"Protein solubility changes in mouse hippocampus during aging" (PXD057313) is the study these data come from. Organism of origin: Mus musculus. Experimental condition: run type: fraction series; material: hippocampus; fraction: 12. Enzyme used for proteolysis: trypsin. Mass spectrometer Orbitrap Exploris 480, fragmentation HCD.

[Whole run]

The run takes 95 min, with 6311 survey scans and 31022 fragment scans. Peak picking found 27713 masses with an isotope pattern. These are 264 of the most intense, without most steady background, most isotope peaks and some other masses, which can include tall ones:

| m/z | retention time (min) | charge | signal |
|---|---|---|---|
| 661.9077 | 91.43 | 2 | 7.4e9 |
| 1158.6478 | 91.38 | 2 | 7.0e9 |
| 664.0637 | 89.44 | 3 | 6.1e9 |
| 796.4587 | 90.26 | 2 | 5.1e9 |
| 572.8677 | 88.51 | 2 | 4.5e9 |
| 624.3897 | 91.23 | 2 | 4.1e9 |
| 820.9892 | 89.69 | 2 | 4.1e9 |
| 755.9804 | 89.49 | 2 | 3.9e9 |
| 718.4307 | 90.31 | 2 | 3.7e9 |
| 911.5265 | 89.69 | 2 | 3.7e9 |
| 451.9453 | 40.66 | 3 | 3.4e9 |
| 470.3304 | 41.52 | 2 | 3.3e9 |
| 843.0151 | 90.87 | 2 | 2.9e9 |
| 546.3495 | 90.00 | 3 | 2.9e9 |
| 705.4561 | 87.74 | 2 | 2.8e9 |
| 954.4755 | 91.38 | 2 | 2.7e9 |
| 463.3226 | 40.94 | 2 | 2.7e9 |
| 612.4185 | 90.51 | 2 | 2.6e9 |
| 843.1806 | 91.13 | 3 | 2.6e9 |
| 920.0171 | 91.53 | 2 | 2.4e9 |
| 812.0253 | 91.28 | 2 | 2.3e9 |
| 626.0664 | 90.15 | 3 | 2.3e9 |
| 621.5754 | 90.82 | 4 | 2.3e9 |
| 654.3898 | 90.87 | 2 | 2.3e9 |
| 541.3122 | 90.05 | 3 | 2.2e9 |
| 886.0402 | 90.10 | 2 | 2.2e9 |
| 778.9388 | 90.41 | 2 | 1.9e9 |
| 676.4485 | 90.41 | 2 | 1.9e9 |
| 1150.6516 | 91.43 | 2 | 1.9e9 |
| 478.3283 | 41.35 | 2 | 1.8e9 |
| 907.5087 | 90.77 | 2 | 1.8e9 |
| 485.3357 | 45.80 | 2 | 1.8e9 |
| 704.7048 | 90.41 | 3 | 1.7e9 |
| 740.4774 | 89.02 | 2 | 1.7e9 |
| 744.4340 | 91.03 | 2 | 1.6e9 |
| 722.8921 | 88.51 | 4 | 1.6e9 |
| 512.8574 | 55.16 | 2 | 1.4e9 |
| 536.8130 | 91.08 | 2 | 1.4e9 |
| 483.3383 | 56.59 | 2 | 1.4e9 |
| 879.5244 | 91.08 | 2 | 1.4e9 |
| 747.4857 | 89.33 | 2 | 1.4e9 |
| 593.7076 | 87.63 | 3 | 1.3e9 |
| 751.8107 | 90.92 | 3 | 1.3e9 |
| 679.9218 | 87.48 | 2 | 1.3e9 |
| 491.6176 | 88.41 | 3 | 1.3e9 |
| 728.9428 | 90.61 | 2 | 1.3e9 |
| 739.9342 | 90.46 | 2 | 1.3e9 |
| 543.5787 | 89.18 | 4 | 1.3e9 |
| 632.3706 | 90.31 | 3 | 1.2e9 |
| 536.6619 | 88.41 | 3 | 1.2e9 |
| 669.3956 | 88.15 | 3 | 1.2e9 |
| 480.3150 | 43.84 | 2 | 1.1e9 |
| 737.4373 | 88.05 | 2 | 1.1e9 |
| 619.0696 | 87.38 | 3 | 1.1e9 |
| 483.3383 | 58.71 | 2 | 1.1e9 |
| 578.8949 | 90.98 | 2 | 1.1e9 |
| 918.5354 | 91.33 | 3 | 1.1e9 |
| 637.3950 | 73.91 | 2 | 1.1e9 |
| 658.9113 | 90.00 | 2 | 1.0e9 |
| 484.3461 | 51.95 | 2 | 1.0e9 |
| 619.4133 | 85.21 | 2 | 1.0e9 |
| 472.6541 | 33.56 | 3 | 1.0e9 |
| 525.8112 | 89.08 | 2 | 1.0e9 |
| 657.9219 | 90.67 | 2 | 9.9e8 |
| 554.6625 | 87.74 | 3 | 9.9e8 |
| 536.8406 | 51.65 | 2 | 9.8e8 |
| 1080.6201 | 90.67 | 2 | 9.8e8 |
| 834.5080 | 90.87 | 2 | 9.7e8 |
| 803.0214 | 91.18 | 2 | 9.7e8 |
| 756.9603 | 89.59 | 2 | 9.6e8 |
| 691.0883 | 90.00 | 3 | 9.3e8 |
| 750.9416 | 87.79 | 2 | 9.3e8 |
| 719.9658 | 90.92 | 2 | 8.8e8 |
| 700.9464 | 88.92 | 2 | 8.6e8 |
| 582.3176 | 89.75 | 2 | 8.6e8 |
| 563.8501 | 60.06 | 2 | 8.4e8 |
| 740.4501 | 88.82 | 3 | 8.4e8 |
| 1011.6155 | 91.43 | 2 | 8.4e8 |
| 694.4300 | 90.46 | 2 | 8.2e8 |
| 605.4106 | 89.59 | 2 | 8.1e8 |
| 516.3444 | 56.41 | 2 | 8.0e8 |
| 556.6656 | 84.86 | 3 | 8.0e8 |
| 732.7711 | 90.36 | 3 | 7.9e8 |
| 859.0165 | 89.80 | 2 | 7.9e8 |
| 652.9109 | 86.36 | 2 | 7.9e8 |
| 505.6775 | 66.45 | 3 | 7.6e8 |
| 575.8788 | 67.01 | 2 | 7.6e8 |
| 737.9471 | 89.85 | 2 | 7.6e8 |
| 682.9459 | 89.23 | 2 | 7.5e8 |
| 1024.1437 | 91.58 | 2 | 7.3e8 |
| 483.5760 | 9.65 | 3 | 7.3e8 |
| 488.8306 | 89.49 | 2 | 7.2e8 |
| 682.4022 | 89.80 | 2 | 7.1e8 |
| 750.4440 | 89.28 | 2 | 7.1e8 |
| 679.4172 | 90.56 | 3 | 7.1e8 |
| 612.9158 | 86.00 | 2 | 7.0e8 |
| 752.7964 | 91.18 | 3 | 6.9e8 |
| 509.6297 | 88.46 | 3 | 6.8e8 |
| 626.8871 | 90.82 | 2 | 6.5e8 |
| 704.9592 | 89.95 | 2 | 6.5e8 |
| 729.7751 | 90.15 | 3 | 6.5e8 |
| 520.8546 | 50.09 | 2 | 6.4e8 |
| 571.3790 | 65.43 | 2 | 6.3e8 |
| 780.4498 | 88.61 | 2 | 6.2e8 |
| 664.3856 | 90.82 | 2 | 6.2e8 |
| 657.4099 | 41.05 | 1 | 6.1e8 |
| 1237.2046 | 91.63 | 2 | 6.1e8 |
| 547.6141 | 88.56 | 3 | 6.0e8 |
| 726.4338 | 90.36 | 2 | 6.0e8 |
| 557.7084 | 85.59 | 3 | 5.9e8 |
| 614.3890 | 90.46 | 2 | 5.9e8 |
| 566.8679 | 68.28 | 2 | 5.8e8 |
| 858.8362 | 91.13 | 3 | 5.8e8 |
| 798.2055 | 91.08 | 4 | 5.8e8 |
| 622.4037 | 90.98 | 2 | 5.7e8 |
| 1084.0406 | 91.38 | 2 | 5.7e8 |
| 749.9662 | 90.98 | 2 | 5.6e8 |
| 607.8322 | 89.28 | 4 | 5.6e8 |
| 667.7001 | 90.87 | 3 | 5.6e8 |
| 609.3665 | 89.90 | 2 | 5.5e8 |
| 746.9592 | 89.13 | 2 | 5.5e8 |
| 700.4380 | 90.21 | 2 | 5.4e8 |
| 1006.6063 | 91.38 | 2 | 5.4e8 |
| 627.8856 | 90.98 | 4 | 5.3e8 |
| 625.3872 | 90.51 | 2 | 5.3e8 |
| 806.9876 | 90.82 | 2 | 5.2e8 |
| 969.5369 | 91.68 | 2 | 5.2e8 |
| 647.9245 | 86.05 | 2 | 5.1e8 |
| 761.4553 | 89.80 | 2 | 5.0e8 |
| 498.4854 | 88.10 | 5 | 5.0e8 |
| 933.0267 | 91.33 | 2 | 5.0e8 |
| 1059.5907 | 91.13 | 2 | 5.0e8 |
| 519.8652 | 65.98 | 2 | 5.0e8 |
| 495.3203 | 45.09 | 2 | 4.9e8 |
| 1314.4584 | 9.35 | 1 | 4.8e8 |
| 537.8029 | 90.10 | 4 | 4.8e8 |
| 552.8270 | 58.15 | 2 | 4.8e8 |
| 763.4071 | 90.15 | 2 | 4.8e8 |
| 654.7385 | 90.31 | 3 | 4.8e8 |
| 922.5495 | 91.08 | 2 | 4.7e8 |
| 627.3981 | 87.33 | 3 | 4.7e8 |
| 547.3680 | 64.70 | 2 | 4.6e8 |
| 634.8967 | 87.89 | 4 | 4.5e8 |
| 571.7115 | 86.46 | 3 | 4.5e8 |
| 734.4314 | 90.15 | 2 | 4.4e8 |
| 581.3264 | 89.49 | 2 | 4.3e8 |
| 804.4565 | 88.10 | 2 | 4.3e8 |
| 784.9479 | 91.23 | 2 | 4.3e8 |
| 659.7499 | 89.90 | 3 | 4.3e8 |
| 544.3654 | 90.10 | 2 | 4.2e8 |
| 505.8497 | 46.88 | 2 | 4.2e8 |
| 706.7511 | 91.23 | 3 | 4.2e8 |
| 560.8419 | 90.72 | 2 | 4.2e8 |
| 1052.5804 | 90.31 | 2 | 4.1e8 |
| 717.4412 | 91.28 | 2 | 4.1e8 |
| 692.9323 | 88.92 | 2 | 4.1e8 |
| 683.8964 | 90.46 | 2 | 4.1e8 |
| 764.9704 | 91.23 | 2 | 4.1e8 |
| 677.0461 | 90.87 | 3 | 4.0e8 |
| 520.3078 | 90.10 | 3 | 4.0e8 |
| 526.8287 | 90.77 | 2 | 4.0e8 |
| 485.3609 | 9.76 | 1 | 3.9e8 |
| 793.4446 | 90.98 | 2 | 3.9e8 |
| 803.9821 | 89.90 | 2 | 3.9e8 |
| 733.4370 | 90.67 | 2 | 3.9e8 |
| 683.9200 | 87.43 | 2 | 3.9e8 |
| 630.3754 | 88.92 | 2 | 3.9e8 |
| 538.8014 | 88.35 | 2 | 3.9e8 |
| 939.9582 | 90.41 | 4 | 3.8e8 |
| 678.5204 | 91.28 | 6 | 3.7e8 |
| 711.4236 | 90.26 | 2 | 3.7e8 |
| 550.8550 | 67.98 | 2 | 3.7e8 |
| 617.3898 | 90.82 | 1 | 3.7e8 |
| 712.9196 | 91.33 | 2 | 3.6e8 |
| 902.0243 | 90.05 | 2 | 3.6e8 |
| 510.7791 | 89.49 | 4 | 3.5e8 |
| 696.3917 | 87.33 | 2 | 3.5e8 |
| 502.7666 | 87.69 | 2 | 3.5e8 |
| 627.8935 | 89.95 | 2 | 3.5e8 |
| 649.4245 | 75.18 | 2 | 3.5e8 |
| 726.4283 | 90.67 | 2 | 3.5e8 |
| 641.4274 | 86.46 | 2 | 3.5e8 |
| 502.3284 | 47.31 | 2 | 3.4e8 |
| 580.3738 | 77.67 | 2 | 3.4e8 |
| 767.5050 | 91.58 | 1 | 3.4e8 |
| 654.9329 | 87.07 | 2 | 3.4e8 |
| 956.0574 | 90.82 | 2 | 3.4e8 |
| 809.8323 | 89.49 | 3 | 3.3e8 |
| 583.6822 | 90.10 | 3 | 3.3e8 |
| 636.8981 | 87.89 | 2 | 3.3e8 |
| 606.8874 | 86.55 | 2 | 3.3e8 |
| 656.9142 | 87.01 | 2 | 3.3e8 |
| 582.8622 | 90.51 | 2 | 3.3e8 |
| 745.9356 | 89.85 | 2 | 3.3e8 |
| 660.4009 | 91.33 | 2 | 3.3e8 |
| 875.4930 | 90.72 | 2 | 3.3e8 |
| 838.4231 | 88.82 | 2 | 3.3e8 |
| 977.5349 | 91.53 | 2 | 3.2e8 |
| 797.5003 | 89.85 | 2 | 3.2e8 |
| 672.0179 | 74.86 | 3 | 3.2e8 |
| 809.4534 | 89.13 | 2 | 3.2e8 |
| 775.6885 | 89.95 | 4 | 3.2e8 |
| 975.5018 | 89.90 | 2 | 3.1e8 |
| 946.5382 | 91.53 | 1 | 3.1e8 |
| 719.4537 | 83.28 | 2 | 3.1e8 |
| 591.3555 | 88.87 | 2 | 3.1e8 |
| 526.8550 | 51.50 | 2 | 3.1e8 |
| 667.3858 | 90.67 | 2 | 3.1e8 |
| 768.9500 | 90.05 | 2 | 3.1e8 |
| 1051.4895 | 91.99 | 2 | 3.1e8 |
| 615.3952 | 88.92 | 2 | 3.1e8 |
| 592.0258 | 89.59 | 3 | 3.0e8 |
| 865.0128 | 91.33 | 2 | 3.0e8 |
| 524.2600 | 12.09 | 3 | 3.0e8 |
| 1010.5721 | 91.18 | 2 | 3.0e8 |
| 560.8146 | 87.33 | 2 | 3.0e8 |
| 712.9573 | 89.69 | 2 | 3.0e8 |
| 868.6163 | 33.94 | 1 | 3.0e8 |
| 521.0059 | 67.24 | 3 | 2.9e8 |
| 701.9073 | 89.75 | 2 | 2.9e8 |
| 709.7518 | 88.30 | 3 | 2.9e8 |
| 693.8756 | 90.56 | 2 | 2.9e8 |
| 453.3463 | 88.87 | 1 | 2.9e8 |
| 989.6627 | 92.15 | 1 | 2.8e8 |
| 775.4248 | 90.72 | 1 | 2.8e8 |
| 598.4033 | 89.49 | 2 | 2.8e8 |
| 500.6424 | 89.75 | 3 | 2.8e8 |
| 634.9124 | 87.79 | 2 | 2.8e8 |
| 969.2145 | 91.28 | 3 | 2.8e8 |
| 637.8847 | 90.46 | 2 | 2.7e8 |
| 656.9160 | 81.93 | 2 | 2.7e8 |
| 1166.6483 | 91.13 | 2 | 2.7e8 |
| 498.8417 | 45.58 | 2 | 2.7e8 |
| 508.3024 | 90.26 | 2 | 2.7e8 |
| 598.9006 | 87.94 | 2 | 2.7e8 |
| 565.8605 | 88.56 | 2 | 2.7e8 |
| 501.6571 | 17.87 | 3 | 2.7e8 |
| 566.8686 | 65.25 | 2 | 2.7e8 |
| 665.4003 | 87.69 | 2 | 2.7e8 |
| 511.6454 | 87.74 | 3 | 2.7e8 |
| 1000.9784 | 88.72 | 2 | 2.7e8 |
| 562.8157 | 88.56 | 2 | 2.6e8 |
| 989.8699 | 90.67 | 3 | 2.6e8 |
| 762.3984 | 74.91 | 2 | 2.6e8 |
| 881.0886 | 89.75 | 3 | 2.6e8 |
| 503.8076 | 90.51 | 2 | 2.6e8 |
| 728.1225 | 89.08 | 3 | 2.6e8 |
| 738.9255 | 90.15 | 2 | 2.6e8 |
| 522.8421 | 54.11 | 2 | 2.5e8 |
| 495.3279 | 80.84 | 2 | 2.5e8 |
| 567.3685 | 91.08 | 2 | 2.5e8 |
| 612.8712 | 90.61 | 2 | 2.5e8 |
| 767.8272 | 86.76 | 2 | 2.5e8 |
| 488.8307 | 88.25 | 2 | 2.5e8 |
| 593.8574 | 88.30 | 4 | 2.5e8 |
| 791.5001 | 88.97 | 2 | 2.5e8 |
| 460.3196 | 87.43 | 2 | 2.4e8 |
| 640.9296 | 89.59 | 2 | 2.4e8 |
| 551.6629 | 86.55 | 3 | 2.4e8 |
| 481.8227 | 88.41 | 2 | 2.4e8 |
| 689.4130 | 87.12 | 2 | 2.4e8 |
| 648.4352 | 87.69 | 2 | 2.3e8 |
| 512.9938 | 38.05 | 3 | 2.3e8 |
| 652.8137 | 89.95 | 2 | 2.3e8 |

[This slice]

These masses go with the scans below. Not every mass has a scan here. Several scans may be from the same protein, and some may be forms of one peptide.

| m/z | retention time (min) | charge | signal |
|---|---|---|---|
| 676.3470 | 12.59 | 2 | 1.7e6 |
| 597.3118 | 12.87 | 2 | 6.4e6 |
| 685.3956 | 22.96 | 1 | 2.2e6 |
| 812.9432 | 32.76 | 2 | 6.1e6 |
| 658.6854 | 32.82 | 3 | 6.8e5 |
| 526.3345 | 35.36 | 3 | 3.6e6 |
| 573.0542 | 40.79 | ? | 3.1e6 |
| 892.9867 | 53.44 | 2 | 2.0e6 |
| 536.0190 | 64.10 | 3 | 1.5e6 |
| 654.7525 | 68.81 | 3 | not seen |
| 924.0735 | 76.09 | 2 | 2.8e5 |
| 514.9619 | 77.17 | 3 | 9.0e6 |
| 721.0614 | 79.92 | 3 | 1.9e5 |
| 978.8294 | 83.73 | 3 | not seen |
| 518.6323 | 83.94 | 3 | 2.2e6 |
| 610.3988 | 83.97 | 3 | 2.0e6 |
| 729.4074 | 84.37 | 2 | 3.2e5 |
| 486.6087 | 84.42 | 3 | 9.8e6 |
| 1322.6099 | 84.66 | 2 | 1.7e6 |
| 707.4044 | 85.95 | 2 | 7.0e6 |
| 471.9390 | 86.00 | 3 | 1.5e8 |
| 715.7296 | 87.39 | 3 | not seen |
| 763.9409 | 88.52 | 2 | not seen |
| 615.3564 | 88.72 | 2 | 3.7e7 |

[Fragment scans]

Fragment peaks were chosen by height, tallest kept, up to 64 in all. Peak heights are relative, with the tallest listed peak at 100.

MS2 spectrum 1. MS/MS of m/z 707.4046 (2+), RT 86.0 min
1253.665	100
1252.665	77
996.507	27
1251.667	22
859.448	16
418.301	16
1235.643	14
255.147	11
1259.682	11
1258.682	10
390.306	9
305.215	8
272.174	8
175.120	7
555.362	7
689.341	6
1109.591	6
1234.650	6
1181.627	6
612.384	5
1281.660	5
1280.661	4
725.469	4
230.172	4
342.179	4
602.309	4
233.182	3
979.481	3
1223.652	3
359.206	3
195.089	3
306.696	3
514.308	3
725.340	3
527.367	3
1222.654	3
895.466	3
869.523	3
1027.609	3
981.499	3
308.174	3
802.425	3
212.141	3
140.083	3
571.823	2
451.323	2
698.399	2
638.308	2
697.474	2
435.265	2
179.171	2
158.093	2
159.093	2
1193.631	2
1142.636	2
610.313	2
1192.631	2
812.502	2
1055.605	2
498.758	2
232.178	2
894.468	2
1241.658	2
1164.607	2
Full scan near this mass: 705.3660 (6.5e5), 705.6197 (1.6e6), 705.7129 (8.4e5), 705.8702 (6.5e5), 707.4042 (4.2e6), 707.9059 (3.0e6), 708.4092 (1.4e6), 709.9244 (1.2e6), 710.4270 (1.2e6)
Annotated peaks: y1 +R (175.120) | y2 +P (272.174) | y3 +S (359.206) | y5 +GW (602.309) | y6 +S (689.341) | y7 +I (802.425) | y8 +G (859.448) | y9 +H (996.507) | y9++ (498.758) | b1 +(tmtpro)-L (418.301) | b2 +H (555.362) | b3 +G (612.384) | b4 +I (725.469) | b5 +S (812.502) | b6 +G (869.523) | b6++ (435.265) | b7 +W (1055.605) | b8 +S (1142.636) | b8++ (571.823) | y1-NH3 (158.093) | y2-NH3 (255.147) | y3-NH3 (342.179) | y9-NH3 (979.481) | a1 (390.306) | a2 (527.367) | a4 (697.474) | a7 (1027.609) | precursor-H2O++ (698.399) | internal HGI (308.174) | W immonium (159.093) | intact tag (305.215)
Putative peptide: (tmtpro)-LHGISGWSPR
ID confidence: firm, 99%

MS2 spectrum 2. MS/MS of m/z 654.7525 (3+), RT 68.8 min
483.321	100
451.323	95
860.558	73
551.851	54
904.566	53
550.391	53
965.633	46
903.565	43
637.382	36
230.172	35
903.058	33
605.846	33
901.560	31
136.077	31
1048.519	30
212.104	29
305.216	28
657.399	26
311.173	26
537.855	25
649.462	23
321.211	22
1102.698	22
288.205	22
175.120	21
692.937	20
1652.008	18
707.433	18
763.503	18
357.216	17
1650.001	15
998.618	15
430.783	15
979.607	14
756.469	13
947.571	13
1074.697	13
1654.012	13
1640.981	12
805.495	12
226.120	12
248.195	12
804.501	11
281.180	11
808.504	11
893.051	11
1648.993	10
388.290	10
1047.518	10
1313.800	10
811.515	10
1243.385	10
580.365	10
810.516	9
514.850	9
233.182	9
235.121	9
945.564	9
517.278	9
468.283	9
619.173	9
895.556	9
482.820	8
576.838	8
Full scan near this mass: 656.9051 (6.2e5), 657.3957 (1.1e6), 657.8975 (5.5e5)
Annotated peaks: y1 +K(tmtpro) (451.323) | y2 +V (550.391) | y3 +V (649.462) | y4 +N (763.503) | y5 +P (860.558) | y5++ (430.783) | b3 +(tmtpro)-K(tmtpro)LD (965.633) | b3++ (483.321) | b4 +H (1102.698) | b4++ (551.851) | b6 +PN (1313.800) | b6++ (657.399) | b8++ +VV (756.469) | a4 (1074.697) | internal PNV (311.173) | intact tag (305.216)
Putative peptide: (tmtpro)-K(tmtpro)LDHPNVVK(tmtpro)
ID confidence: firm, 99%

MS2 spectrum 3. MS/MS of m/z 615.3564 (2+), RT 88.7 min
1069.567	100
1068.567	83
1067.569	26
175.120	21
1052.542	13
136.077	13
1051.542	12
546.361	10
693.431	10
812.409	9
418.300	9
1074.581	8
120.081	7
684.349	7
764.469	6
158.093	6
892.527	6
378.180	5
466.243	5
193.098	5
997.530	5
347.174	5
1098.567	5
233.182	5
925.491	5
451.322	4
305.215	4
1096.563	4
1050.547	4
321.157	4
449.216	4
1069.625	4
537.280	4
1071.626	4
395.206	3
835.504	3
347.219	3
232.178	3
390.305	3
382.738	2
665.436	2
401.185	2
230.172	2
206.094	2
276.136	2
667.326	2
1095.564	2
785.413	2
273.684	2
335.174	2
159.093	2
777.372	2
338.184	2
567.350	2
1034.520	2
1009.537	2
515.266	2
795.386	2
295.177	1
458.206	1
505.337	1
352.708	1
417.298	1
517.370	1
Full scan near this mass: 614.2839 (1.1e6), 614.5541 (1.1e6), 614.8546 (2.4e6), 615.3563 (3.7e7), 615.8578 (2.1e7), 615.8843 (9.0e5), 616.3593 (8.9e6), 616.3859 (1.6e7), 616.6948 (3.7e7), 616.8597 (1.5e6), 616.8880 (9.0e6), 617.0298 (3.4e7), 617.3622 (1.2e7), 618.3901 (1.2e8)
Annotated peaks: y1 +R (175.120) | y2 +Y (338.184) | y3 +G (395.206) | y4 +A (466.243) | y5 +A (537.280) | y6 +F (684.349) | y7 +Q (812.409) | b1 +(tmtpro)-L (418.300) | b2 +Q (546.361) | b3 +F (693.431) | b4 +A (764.469) | b5 +A (835.504) | b6 +G (892.527) | y1-NH3 (158.093) | y2-NH3 (321.157) | y3-NH3 (378.180) | y4-NH3 (449.216) | y6-NH3 (667.326) | y7-NH3 (795.386) | a1 (390.305) | a3 (665.436) | internal QFA (347.174) | F immonium (120.081) | Y immonium (136.077) | intact tag (305.215)
Putative peptide: (tmtpro)-LQFAAGYR
ID confidence: firm, 99%

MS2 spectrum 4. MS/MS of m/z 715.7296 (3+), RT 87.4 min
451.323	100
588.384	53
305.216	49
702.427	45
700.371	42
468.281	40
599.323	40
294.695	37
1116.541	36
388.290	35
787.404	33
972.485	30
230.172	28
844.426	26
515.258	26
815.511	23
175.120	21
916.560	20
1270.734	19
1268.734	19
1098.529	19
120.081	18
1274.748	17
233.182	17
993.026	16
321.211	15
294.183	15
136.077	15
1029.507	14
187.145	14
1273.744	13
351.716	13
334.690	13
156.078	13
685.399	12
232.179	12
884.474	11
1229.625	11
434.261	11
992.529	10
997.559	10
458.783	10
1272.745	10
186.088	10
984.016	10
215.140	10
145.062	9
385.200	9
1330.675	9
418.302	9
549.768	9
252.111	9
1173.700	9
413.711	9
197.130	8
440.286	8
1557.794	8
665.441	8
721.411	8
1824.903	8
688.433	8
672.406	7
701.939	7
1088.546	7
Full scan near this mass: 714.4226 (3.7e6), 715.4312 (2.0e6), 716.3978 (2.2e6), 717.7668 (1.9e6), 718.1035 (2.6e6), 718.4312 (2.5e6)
Annotated peaks: y1 +K(tmtpro) (451.323) | y2 +H (588.384) | y2++ (294.695) | y3 +N (702.427) | y3++ (351.716) | y4 +L (815.511) | y5 +T (916.560) | y5++ (458.783) | y8 +GSL (1173.700) | b1 +(tmtpro)-Y (468.281) | b2 +M (599.323) | b3 +T (700.371) | b4 +S (787.404) | b5 +G (844.426) | b6 +Q (972.485) | b7 +G (1029.507) | b8 +S (1116.541) | b9 +L (1229.625) | b10 +T (1330.675) | b12 +LN (1557.794) | y3-NH3 (685.399) | b8-H2O (1098.529) | a1 (440.286) | a8 (1088.546) | internal SG (145.062) | internal GQ (186.088) | internal LT-CO (187.145) | internal LT-H2O (197.130) | internal LT (215.140) | internal NH (252.111) | Y immonium (136.077) | intact tag (305.216)
Putative peptide: (tmtpro)-YMTSGQGSLTLNHK(tmtpro)
ID confidence: firm, 99%

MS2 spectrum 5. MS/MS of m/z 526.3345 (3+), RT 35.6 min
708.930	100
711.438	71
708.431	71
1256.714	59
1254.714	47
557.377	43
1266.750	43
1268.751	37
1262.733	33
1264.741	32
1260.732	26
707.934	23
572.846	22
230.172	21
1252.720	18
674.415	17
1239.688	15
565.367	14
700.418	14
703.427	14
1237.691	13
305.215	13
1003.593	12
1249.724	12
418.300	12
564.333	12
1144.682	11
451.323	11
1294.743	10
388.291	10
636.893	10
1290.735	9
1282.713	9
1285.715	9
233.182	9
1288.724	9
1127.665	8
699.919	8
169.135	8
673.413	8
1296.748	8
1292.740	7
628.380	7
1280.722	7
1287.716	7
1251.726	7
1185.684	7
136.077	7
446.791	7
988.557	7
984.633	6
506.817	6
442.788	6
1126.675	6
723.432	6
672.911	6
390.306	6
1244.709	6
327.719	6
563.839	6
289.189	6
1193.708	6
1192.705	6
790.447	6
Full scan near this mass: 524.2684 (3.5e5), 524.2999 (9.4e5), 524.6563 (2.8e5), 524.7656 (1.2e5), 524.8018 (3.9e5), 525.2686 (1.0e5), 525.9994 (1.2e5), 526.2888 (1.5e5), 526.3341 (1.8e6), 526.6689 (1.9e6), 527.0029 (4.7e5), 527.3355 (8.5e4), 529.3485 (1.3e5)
Annotated peaks: y1 +K(tmtpro) (451.323) | y2 +N (565.367) | y6 (1003.593) | b1 +(tmtpro)-L (418.300) | b5++ (442.788) | b6++ +Q (506.817) | b7 +N (1126.675) | b7++ (563.839) | y4-NH3 (790.447) | b2-NH3 (557.377) | b3-NH3++ (327.719) | a1 (390.306) | intact tag (305.215)
Putative peptide: (tmtpro)-LRPVNQNK(tmtpro)
ID confidence: good, 90%

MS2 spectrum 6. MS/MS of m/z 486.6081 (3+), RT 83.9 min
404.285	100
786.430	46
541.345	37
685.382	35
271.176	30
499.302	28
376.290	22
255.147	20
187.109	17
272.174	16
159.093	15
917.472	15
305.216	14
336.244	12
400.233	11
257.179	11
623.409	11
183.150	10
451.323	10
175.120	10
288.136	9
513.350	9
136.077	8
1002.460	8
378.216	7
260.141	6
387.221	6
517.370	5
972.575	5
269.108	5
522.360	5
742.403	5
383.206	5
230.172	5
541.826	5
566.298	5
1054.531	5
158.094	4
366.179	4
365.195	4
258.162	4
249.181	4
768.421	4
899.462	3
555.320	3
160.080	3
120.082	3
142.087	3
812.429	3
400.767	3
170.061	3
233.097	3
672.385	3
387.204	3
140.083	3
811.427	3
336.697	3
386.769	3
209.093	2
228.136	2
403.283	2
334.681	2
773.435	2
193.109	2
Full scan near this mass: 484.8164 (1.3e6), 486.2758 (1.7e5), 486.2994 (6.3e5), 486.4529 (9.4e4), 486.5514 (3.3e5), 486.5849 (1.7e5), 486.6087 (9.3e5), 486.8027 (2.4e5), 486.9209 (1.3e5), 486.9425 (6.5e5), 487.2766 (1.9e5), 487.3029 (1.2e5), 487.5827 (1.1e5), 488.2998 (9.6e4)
Annotated peaks: y1 +R (175.120) | y2 +P (272.174) | y3 +Q (400.233) | y4 +V (499.302) | y5 +W (685.382) | y6 +T (786.430) | y7 +M (917.472) | y8 +H (1054.531) | b1 +(tmtpro)-V (404.285) | b2 +H (541.345) | b2++ (271.176) | b3 +M (672.385) | b3++ (336.697) | b4 +T (773.435) | b4++ (387.221) | y1-NH3 (158.094) | y2-NH3 (255.147) | y3-NH3 (383.206) | y5-NH3++ (334.681) | y6-H2O (768.421) | y7-H2O (899.462) | b4-H2O++ (378.216) | a1 (376.290) | a2 (513.350) | internal VQ (228.136) | internal MT (233.097) | internal TW-CO (260.141) | internal HM (269.108) | internal TW (288.136) | internal TWV (387.204) | W immonium (159.093) | intact tag (305.216)
Putative peptide: (tmtpro)-VHMTWVQPR
ID confidence: firm, 99%

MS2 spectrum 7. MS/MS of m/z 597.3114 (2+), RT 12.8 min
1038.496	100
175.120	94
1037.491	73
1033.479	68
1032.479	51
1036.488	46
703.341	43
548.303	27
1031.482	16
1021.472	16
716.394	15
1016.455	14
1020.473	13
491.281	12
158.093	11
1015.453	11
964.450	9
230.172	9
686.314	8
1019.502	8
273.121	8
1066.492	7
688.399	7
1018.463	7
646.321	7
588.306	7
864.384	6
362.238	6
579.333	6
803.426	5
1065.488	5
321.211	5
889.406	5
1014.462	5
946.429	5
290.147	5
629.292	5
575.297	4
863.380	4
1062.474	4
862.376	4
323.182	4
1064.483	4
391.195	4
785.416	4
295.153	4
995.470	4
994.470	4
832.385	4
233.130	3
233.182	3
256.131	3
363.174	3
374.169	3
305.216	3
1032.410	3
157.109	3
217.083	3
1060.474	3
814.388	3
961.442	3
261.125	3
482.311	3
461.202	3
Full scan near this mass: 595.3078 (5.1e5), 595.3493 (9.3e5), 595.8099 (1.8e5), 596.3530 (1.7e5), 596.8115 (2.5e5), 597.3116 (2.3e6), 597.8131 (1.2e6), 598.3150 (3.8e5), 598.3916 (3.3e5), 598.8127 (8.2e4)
Annotated peaks: y1 +R (175.120) | y2 +D (290.147) | y3 +T (391.195) | y6 +PAS (646.321) | y7 +G (703.341) | y8 +E (832.385) | b1 +(tmtpro)-G (362.238) | b2 +E (491.281) | b3 +G (548.303) | b5 +PA (716.394) | b6 +S (803.426) | b8 +TD (1019.502) | y1-H2O (157.109) | y1-NH3 (158.093) | y2-NH3 (273.121) | y3-NH3 (374.169) | y4-NH3 (461.202) | y6-NH3 (629.292) | y7-NH3 (686.314) | b6-H2O (785.416) | a5 (688.399) | precursor-H2O++ (588.306) | internal PAS (256.131) | intact tag (305.216)
Putative peptide: (tmtpro)-GEGPASTDR
ID confidence: firm, 99%

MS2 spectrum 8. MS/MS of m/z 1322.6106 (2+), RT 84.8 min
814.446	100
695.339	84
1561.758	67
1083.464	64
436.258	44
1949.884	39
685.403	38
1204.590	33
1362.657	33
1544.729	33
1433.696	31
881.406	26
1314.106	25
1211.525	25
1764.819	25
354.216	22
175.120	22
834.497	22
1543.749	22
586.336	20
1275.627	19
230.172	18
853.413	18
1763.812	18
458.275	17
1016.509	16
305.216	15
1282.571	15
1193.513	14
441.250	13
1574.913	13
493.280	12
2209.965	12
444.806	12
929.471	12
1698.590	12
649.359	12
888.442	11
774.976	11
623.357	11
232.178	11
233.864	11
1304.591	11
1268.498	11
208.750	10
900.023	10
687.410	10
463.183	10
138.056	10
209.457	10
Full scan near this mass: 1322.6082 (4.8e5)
Annotated peaks: y1 +R (175.120) | y4 +SPV (458.275) | y5 +Q (586.336) | y6 +V (685.403) | y7 +E (814.446) | y8 +D (929.471) | y9 +S (1016.509) | y11 +TS (1204.590) | y12 +A (1275.627) | y13 +S (1362.657) | y14 +A (1433.696) | y15 +Q (1561.758) | y17 +SD (1763.812) | y19 +GE (1949.884) | b1 +(tmtpro)-M (436.258) | b2 +G (493.280) | b4 +SD (695.339) | b6 +GE (881.406) | b8 +SD (1083.464) | b9 +Q (1211.525) | b10 +A (1282.571) | y3-NH3 (354.216) | y4-NH3 (441.250) | y15-H2O (1543.749) | y15-NH3 (1544.729) | b9-H2O (1193.513) | a6 (853.413) | precursor-NH3++ (1314.106) | intact tag (305.216) | y17 iso1 (1764.819)
Putative peptide: (tmtpro)-MGSDGESDQASATSSDEVQSPVR
ID confidence: firm, 99%

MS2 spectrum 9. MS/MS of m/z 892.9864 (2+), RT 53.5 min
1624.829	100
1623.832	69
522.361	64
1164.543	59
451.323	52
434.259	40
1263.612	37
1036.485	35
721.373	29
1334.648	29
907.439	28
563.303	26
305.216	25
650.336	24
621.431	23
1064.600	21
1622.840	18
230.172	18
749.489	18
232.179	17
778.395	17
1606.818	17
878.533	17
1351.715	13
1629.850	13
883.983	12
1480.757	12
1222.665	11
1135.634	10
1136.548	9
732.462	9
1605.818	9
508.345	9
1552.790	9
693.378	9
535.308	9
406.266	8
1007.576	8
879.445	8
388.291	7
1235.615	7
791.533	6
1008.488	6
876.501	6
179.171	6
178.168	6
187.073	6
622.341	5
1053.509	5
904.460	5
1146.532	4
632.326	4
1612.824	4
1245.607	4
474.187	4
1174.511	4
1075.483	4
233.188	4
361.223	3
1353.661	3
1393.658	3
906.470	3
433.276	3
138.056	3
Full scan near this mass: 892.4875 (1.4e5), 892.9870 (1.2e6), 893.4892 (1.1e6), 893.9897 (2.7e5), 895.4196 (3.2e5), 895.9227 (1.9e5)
Annotated peaks: y1 +K(tmtpro) (451.323) | y2 +A (522.361) | y3 +V (621.431) | y4 +Q (749.489) | y5 +E (878.533) | y6 +E (1007.576) | y7 +G (1064.600) | y8 +A (1135.634) | y9 +S (1222.665) | y10 +E (1351.715) | b1 +(tmtpro)-E (434.259) | b2 +E (563.303) | b3 +S (650.336) | b4 +A (721.373) | b5 +G (778.395) | b6 +E (907.439) | b7 +E (1036.485) | b8 +Q (1164.543) | b9 +V (1263.612) | b10 +A (1334.648) | y4-NH3 (732.462) | b3-H2O (632.326) | b8-H2O (1146.532) | b9-H2O (1245.607) | a1 (406.266) | a2 (535.308) | a3 (622.341) | a4 (693.378) | a6 (879.445) | a7 (1008.488) | a8 (1136.548) | a9 (1235.615) | precursor-H2O++ (883.983) | internal GE (187.073) | intact tag (305.216)
Putative peptide: (tmtpro)-EESAGEEQVAK(tmtpro)
ID confidence: firm, 99%

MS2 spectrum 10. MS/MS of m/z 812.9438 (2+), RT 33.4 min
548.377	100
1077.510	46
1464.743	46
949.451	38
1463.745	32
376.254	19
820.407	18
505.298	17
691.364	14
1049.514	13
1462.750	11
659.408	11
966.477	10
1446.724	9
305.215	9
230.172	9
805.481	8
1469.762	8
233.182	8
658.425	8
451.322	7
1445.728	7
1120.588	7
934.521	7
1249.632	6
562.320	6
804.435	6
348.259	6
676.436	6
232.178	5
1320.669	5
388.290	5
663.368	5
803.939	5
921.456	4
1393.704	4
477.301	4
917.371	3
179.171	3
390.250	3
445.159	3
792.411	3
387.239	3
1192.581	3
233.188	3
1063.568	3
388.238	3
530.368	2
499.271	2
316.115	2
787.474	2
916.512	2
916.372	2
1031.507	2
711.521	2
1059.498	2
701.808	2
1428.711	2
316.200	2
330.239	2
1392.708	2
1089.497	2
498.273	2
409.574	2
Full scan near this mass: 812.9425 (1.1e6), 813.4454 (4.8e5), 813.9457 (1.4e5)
Annotated peaks: y1 +K(tmtpro) (451.322) | y2 +P (548.377) | y3 +Q (676.436) | y4 +E (805.481) | y5 +E (934.521) | y6 +E (1063.568) | y7 +G (1120.588) | y8 +E (1249.632) | b1 +(tmtpro)-A (376.254) | b2 +E (505.298) | b3 +G (562.320) | b4 +E (691.364) | b5 +E (820.407) | b6 +E (949.451) | b7 +Q (1077.510) | y2-H2O (530.368) | y3-H2O (658.425) | y3-NH3 (659.408) | y4-H2O (787.474) | y5-H2O (916.512) | b7-H2O (1059.498) | a1 (348.259) | a2 (477.301) | a4 (663.368) | a5 (792.411) | a6 (921.456) | a7 (1049.514) | precursor-H2O++ (803.939) | precursor-NH3++ (804.435) | internal EGE (316.115) | internal EGEE (445.159) | intact tag (305.215)
Putative peptide: (tmtpro)-AEGEEEQPK(tmtpro)
ID confidence: firm, 99%

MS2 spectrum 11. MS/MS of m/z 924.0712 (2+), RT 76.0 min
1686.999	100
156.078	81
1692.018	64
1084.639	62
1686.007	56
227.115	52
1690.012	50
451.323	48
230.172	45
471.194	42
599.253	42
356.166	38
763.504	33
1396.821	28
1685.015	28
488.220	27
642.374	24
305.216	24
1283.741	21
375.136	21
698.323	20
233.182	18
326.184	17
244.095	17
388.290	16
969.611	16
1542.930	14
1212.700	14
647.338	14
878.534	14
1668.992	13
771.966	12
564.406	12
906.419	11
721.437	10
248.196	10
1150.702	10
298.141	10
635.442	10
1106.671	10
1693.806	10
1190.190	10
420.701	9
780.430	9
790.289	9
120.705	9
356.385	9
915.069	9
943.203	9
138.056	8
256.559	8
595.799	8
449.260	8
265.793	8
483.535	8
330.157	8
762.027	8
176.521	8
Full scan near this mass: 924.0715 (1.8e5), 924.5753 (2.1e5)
Annotated peaks: y1 +K(tmtpro) (451.323) | y2 +L (564.406) | y3 +A (635.442) | y4 +Q (763.504) | y5 +D (878.534) | y7++ +MK(tmtpro) (721.437) | b3 +(tmtpro)-TMK(tmtpro) (969.611) | b4 +D (1084.639) | b5 +Q (1212.700) | b6 +A (1283.741) | b6++ (642.374) | b7 +L (1396.821) | precursor-H2O++ (915.069) | intact tag (305.216)
Putative peptide: (tmtpro)-TMK(tmtpro)DQALK(tmtpro)
ID confidence: firm, 99%

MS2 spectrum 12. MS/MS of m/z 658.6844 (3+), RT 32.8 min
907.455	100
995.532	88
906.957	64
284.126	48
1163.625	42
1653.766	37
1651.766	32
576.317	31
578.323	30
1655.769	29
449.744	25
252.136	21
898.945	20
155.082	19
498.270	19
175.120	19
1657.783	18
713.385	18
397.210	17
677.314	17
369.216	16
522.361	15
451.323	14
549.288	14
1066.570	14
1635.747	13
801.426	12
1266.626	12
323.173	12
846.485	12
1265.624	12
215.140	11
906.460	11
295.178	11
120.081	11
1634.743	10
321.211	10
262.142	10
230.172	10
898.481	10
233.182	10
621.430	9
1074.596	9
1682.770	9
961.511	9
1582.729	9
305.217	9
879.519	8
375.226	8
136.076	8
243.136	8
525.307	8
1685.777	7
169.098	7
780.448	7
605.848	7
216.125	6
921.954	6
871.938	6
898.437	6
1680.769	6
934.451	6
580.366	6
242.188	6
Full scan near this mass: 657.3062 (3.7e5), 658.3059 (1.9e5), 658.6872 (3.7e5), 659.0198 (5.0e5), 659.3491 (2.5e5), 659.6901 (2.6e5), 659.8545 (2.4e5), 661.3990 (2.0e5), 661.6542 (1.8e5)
Annotated peaks: y1 +K(tmtpro) (451.323) | y2 +A (522.361) | y3 +V (621.430) | y5 +EE (879.519) | y10++ (713.385) | b2 +(tmtpro)-ED (549.288) | b9++ (677.314) | intact tag (305.217)
Putative peptide: (tmtpro)-EDSESSREEVAK(tmtpro)
ID confidence: good, 90%

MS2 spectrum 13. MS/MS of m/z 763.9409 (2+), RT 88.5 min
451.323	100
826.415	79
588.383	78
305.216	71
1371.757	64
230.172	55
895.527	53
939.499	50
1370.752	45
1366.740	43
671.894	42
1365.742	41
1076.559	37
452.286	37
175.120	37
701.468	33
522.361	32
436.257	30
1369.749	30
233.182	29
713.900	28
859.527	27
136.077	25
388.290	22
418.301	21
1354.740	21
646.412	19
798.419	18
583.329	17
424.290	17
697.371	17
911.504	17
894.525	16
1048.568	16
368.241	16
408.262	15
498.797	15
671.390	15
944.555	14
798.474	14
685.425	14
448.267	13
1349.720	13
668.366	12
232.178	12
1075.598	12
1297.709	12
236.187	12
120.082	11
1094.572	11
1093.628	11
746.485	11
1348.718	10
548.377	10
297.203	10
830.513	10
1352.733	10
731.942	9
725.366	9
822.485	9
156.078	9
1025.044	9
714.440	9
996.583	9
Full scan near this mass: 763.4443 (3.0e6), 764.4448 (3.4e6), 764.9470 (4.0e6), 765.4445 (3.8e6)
Annotated peaks: y1 +K(tmtpro) (451.323) | y2 +H (588.383) | y3 +L (701.468) | y4 +E (830.513) | y5 +N (944.555) | y6 +M (1075.598) | b1 +(tmtpro)-F (452.286) | b2 +M (583.329) | b3 +N (697.371) | b4 +E (826.415) | b5 +L (939.499) | b6 +H (1076.559) | a1 (424.290) | a4 (798.419) | a5 (911.504) | a6 (1048.568) | F immonium (120.082) | intact tag (305.216)
Putative peptide: (tmtpro)-FMNELHK(tmtpro)
ID confidence: firm, 99%

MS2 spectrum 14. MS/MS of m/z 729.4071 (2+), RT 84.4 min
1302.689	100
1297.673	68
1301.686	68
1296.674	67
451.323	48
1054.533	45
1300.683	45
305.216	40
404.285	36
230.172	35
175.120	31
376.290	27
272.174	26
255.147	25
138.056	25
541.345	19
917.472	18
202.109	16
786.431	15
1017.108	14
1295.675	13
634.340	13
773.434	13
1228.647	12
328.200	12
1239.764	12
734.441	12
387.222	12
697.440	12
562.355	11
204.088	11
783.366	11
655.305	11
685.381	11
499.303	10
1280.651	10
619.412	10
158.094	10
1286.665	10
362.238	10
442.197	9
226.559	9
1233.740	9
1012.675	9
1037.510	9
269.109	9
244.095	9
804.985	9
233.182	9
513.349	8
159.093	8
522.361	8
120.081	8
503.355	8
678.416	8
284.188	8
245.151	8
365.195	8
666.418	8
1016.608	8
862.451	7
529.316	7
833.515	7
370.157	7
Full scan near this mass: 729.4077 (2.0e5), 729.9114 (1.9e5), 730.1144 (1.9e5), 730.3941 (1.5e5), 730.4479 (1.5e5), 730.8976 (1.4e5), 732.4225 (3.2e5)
Same neutral mass as scan 6, in a different charge state. The peaks in common include that scan's b4++, y1, y2, y4, y5, y6, y7 and y8.
Annotated peaks: y1 +R (175.120) | y2 +P (272.174) | y4 +VQ (499.303) | y5 +W (685.381) | y6 +T (786.431) | y7 +M (917.472) | y8 +H (1054.533) | b1 +(tmtpro)-V (404.285) | b2 +H (541.345) | b4 +MT (773.434) | b4++ (387.222) | y1-NH3 (158.094) | y2-NH3 (255.147) | y8-NH3 (1037.510) | a1 (376.290) | a2 (513.349) | internal HMT (370.157) | W immonium (159.093) | intact tag (305.216)
Putative peptide: (tmtpro)-VHMTWVQPR
ID confidence: firm, 99%

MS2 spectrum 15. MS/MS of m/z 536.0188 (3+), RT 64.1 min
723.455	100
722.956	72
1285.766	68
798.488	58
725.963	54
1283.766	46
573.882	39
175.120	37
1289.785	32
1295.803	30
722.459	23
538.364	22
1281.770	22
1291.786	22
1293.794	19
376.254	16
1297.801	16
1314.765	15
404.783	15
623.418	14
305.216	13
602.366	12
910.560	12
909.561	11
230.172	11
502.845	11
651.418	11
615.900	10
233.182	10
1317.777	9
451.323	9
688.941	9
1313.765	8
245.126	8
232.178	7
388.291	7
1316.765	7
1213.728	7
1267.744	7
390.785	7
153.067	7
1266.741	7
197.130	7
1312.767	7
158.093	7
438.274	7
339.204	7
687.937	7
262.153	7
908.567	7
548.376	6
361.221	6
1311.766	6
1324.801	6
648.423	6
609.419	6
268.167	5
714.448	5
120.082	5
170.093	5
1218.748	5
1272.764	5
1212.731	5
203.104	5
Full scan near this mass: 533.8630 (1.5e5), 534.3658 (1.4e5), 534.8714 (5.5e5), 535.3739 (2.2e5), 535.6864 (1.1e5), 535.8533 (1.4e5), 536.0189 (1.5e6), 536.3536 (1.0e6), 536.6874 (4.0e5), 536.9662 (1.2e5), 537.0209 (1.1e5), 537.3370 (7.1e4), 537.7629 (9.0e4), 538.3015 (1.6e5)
Annotated peaks: y1 +R (175.120) | y2 +S (262.153) | y3 +V (361.221) | y6 +AAV (602.366) | y8 +PV (798.488) | y9++ +K(tmtpro) (615.900) | b1 +(tmtpro)-A (376.254) | b2++ +K(tmtpro) (404.783) | b4++ +PV (502.845) | b5++ +A (538.364) | b6++ +A (573.882) | b7++ +V (623.418) | y1-NH3 (158.093) | y2-NH3 (245.126) | internal PVA (268.167) | internal PVAA (339.204) | internal PVAAV (438.274) | intact tag (305.216)
Putative peptide: (tmtpro)-AK(tmtpro)PVAAVVSR
ID confidence: firm, 99%

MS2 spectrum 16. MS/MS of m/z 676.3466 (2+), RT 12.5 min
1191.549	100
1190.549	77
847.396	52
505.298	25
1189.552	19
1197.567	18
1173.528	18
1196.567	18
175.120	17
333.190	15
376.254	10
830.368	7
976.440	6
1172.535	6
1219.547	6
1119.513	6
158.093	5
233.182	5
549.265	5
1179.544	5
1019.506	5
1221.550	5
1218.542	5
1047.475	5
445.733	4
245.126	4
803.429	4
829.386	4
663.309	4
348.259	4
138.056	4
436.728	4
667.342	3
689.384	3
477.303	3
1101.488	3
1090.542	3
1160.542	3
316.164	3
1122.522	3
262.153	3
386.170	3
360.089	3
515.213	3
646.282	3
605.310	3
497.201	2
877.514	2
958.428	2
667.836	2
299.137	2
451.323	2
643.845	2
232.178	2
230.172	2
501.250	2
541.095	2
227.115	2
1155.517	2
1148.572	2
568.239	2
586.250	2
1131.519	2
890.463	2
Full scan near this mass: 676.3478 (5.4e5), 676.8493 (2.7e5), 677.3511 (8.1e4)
Annotated peaks: y1 +R (175.120) | y2 +S (262.153) | y3 +A (333.190) | y5 +SE (549.265) | y6 +N (663.309) | y8 +PS (847.396) | y9 +E (976.440) | b1 +(tmtpro)-A (376.254) | b2 +E (505.298) | b4 +PS (689.384) | b5 +N (803.429) | b6 +S (890.463) | b7 +E (1019.506) | b8 +A (1090.542) | y1-NH3 (158.093) | y2-NH3 (245.126) | y3-NH3 (316.164) | y6-NH3 (646.282) | y8-H2O (829.386) | y8-NH3 (830.368) | y9-H2O (958.428) | b9-NH3 (1160.542) | a1 (348.259) | a2 (477.303) | precursor-H2O++ (667.342) | precursor-NH3++ (667.836) | internal PSN (299.137) | internal PSNS (386.170) | internal PSNSE (515.213) | internal PSNSEA (586.250)
Putative peptide: (tmtpro)-AEPSNSEASR
ID confidence: firm, 99%

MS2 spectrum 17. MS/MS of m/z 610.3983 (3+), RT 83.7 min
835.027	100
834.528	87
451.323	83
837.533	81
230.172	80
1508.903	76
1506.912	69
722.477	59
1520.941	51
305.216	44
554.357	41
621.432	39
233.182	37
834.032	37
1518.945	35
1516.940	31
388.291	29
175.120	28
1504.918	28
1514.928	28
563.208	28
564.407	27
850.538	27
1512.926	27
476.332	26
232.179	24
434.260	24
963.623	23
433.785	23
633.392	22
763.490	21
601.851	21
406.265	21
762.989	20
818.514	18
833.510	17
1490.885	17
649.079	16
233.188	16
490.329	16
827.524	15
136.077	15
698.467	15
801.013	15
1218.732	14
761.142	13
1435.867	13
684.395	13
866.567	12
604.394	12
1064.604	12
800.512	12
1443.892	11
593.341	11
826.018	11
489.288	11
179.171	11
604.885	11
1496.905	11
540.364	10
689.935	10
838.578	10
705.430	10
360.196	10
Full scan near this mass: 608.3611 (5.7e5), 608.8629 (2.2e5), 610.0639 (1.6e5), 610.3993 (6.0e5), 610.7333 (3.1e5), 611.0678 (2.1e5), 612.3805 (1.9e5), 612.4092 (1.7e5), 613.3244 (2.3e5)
Annotated peaks: y1 +K(tmtpro) (451.323) | y2 +L (564.407) | y3 +G (621.432) | y4 +T (722.477) | y5 +Q (850.538) | y6 +I (963.623) | y7++ +K(tmtpro) (698.467) | b1 +(tmtpro)-E (434.260) | b2 +K(tmtpro) (866.567) | b2++ (433.785) | b3++ +I (490.329) | b4++ +Q (554.357) | b5++ +T (604.885) | b6++ +G (633.392) | b7++ +L (689.935) | y5-NH3 (833.510) | a1 (406.265) | precursor-H2O+++ (604.394) | intact tag (305.216)
Putative peptide: (tmtpro)-EK(tmtpro)IQTGLK(tmtpro)
ID confidence: firm, 99%

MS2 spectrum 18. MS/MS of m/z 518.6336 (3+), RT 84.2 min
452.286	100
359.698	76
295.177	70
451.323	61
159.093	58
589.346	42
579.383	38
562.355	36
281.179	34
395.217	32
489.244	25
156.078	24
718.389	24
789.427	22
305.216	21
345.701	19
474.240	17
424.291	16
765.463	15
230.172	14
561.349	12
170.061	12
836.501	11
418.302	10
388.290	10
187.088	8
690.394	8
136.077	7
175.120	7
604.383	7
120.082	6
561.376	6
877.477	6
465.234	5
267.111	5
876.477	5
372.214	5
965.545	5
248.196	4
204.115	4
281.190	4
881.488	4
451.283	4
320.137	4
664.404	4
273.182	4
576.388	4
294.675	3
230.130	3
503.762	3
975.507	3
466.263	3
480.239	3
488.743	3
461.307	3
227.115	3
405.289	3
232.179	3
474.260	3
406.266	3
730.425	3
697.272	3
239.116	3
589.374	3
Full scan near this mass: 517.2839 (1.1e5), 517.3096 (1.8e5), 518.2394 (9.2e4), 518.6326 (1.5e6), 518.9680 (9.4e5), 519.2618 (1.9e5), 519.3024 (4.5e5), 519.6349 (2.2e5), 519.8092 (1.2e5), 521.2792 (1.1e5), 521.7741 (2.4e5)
Annotated peaks: y1 +K(tmtpro) (451.323) | y2 +Q (579.383) | y3 +W (765.463) | y4 +A (836.501) | y5 +E (965.545) | b1 +(tmtpro)-F (452.286) | b2 +H (589.346) | b2++ (295.177) | b3 +E (718.389) | b3++ (359.698) | b4 +A (789.427) | b4++ (395.217) | b5 +W (975.507) | y2-H2O (561.376) | y2-NH3 (562.355) | a1 (424.291) | a2 (561.349) | a3 (690.394) | internal HE-CO (239.116) | internal HE (267.111) | F immonium (120.082) | W immonium (159.093) | intact tag (305.216)
Putative peptide: (tmtpro)-FHEAWQK(tmtpro)
ID confidence: firm, 99%

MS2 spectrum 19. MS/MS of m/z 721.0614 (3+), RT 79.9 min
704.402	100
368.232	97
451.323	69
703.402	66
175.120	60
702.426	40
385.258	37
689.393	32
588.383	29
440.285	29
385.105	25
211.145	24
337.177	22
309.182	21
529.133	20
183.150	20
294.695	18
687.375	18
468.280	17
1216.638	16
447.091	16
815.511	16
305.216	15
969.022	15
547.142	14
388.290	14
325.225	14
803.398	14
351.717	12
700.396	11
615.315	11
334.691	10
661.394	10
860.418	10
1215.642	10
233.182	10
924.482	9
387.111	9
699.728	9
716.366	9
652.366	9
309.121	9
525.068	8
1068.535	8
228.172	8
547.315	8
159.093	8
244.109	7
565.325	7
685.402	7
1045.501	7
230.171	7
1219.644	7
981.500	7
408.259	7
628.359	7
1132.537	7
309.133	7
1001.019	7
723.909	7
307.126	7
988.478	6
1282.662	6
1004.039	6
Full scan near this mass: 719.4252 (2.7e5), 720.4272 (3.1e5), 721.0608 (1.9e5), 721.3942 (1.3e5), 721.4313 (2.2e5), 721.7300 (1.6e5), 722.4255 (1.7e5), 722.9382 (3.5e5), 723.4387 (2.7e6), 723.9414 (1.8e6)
Relative to scan 4, this peptide measures about 16.00 Da heavier. The peaks in common include that scan's b1, y1, y2, y2++, y3, y3++ and y4. Moved by the same mass: scan 4's b2 to 615.315, b3 to 716.366, b4 to 803.398, b5 to 860.418, b6 to 988.478.
Annotated peaks: y1 +K(tmtpro) (451.323) | y2 +H (588.383) | y2++ (294.695) | y3 +N (702.426) | y3++ (351.717) | y4 +L (815.511) | y4++ (408.259) | b1 +(tmtpro)-Y (468.280) | b2 +M(ox) (615.315) | b3 +T (716.366) | b4 +S (803.398) | b5 +G (860.418) | b6 +Q (988.478) | b7 +G (1045.501) | b8 +S (1132.537) | y3-NH3 (685.402) | b3-CH4SO (652.366) | b6-CH4SO (924.482) | b7-CH4SO (981.500) | b8-CH4SO (1068.535) | b10-CH4SO (1282.662) | a1 (440.285) | precursor-CH4SO+++ (699.728) | intact tag (305.216)
Putative peptide: (tmtpro)-YM(ox)TSGQGSLTLNHK(tmtpro)
ID confidence: firm, 99%

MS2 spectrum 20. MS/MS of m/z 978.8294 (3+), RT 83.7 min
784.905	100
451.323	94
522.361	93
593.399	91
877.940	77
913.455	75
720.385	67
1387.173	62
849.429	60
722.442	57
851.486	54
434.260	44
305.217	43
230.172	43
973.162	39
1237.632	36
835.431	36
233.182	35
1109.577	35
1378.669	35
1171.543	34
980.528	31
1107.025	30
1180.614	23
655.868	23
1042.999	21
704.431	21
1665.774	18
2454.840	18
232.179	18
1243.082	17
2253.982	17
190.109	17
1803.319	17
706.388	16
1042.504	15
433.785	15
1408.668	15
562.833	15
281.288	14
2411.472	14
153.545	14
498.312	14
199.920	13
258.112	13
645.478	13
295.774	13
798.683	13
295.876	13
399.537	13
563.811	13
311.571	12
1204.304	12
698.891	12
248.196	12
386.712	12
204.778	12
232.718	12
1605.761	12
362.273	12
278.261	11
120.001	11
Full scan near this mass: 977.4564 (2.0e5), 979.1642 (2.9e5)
Annotated peaks: y1 +K(tmtpro) (451.323) | y2 +A (522.361) | y3 +A (593.399) | y4 +E (722.442) | y5 +E (851.486) | y6 +E (980.528) | y7 +E (1109.577) | y8 +A (1180.614) | y9 +G (1237.632) | b1 +(tmtpro)-E (434.260) | b2++ +K(tmtpro) (433.785) | b3++ +E (498.312) | b4++ +E (562.833) | b6++ +GE (655.868) | b7++ +E (720.385) | b8++ +E (784.905) | b9++ +E (849.429) | b10++ +G (877.940) | b11++ +A (913.455) | b13++ +EE (1042.504) | b14++ +E (1107.025) | b15++ +E (1171.543) | y4-H2O (704.431) | precursor-NH3+++ (973.162) | internal EGA (258.112) | intact tag (305.217) | b13++ iso1 (1042.999)
Putative peptide: (tmtpro)-EK(tmtpro)EEGEEEEGAEEEEAAK(tmtpro)
ID confidence: firm, 99%

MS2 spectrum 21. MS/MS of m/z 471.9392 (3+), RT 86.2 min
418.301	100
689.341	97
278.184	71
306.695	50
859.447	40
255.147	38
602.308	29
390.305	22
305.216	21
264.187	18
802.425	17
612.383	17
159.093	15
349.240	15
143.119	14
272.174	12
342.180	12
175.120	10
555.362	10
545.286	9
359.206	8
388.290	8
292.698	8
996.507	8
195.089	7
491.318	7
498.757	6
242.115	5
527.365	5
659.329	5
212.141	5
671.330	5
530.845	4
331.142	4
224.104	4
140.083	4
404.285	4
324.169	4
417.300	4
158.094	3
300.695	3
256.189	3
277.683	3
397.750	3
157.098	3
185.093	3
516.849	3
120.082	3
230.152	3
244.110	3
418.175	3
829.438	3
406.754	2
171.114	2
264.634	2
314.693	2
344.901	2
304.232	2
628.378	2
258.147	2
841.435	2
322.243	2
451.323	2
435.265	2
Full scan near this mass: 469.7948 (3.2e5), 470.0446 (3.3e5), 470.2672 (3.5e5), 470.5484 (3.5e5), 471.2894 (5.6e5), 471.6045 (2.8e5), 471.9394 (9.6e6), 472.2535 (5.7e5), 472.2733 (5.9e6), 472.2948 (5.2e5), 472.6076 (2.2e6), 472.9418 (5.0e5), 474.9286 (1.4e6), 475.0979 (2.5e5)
Same neutral mass as scan 1, at another charge and at about the same time. The peaks in common include scan 1's y2, y3, y5, y6, y7, y8, y9 and y9++.
Annotated peaks: y1 +R (175.120) | y2 +P (272.174) | y3 +S (359.206) | y4 +W (545.286) | y5 +G (602.308) | y6 +S (689.341) | y7 +I (802.425) | y8 +G (859.447) | y9 +H (996.507) | y9++ (498.757) | b1 +(tmtpro)-L (418.301) | b2 +H (555.362) | b2++ (278.184) | b3 +G (612.383) | b3++ (306.695) | b5++ +IS (406.754) | b6++ +G (435.265) | y1-NH3 (158.094) | y2-NH3 (255.147) | y3-NH3 (342.180) | y4-NH3++ (264.634) | y6-H2O (671.330) | y8-H2O (841.435) | b5-H2O++ (397.750) | a1 (390.305) | a2 (527.365) | internal GI-CO (143.119) | internal SP-CO (157.098) | internal GI (171.114) | internal SP (185.093) | internal HG (195.089) | internal GW (244.110) | internal GIS (258.147) | internal SGW (331.142) | internal SGWS (418.175) | W immonium (159.093) | intact tag (305.216)
Putative peptide: (tmtpro)-LHGISGWSPR
ID confidence: firm, 99%

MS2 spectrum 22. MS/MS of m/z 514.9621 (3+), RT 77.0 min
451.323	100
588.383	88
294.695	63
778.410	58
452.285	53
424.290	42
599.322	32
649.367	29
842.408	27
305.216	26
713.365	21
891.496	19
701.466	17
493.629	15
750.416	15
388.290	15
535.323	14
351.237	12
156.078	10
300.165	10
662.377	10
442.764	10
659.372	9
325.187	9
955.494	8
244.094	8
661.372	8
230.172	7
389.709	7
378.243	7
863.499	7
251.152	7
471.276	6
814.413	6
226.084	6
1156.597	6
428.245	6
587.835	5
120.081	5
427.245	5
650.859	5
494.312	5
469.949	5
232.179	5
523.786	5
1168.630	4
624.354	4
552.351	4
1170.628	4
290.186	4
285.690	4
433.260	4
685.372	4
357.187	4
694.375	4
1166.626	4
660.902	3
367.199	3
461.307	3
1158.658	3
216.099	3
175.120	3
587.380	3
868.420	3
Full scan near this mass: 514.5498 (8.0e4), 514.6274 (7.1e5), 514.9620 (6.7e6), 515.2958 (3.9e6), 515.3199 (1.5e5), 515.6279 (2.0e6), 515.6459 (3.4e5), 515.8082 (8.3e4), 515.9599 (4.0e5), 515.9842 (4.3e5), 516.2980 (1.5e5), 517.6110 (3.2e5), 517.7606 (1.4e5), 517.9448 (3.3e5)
Against scan 13, the neutral mass is about 16.00 Da heavier. Shared peaks include that scan's b1, y1, y2 and y3. Moved by the same mass: scan 13's b2 to 599.322, b3 to 713.365, b4 to 842.408, b5 to 955.494.
Annotated peaks: y1 +K(tmtpro) (451.323) | y2 +H (588.383) | y2++ (294.695) | y3 +L (701.466) | y3++ (351.237) | b1 +(tmtpro)-F (452.285) | b2 +M(ox) (599.322) | b3 +N (713.365) | b4 +E (842.408) | b5 +L (955.494) | b2-CH4SO (535.323) | b3-CH4SO (649.367) | b4-CH4SO (778.410) | b5-CH4SO (891.496) | a1 (424.290) | a3 (685.372) | a4 (814.413) | precursor-CH4SO+++ (493.629) | internal NE-CO (216.099) | internal NE-H2O (226.084) | internal NE (244.094) | internal LH (251.152) | F immonium (120.081) | intact tag (305.216)
Putative peptide: (tmtpro)-FM(ox)NELHK(tmtpro)
ID confidence: firm, 99%

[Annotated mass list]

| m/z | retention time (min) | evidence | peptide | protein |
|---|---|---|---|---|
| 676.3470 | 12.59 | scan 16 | (tmtpro)-AEPSNSEASR | Arhgap32 |
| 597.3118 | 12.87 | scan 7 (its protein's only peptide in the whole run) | (tmtpro)-GEGPASTDR | Nrcam (or a close relative) (rests on one peptide) |
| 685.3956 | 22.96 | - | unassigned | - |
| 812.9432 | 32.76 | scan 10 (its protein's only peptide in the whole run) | (tmtpro)-AEGEEEQPK(tmtpro) | Rp2 (rests on one peptide) |
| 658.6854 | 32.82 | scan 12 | (tmtpro)-EDSESSREEVAK(tmtpro) | Rsf1 |
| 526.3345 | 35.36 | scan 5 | (tmtpro)-LRPVNQNK(tmtpro) | Fxr1 |
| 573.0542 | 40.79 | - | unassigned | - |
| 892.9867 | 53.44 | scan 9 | (tmtpro)-EESAGEEQVAK(tmtpro) | Nefl |
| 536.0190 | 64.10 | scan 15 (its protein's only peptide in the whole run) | (tmtpro)-AK(tmtpro)PVAAVVSR | Nek4 (rests on one peptide) |
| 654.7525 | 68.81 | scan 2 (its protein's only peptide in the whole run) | (tmtpro)-K(tmtpro)LDHPNVVK(tmtpro) | Camkk2 (rests on one peptide) |
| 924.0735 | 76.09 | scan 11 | (tmtpro)-TMK(tmtpro)DQALK(tmtpro) | Syt1 |
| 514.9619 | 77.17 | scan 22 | (tmtpro)-FM(ox)NELHK(tmtpro) | Syt1 |
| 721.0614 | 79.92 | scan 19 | (tmtpro)-YM(ox)TSGQGSLTLNHK(tmtpro) | Arhgap32 |
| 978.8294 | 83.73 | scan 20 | (tmtpro)-EK(tmtpro)EEGEEEEGAEEEEAAK(tmtpro) | Nefl |
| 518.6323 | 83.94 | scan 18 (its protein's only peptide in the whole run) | (tmtpro)-FHEAWQK(tmtpro) | Ctps2 (rests on one peptide) |
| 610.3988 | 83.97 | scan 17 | (tmtpro)-EK(tmtpro)IQTGLK(tmtpro) | Iqgap1 |
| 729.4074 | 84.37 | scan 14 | (tmtpro)-VHMTWVQPR | Psmd13 |
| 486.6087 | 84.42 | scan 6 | (tmtpro)-VHMTWVQPR | Psmd13 |
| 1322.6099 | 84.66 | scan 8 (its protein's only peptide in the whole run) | (tmtpro)-MGSDGESDQASATSSDEVQSPVR | Cdk16 (rests on one peptide) |
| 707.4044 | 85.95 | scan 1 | (tmtpro)-LHGISGWSPR | Cntnap1 |
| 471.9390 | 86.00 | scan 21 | (tmtpro)-LHGISGWSPR | Cntnap1 |
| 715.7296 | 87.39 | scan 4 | (tmtpro)-YMTSGQGSLTLNHK(tmtpro) | Arhgap32 |
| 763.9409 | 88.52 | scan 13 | (tmtpro)-FMNELHK(tmtpro) | Syt1 |
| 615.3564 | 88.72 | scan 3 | (tmtpro)-LQFAAGYR | Cntnap1 |

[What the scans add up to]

- Scans 1, 3 and 21: 2 peptides of Contactin-associated protein 1 (Cntnap1, O54991). These scans cover residues 56-65 and 432-439 of its 1385 residues.
- Scans 4, 16 and 19: 2 peptides of Rho GTPase-activating protein 32 (Arhgap32, Q811P8). These scans cover residues 1275-1284 and 1929-1942 of its 2089 residues.
- Scans 9 and 20: 2 peptides of Neurofilament light polypeptide (Nefl, P08551). These scans cover residues 483-500 and 530-540 of its 543 residues.
- Scans 11, 13 and 22: 2 peptides of Synaptotagmin-1 (Syt1, P46096). These scans cover residues 46-52 and 112-119 of its 421 residues.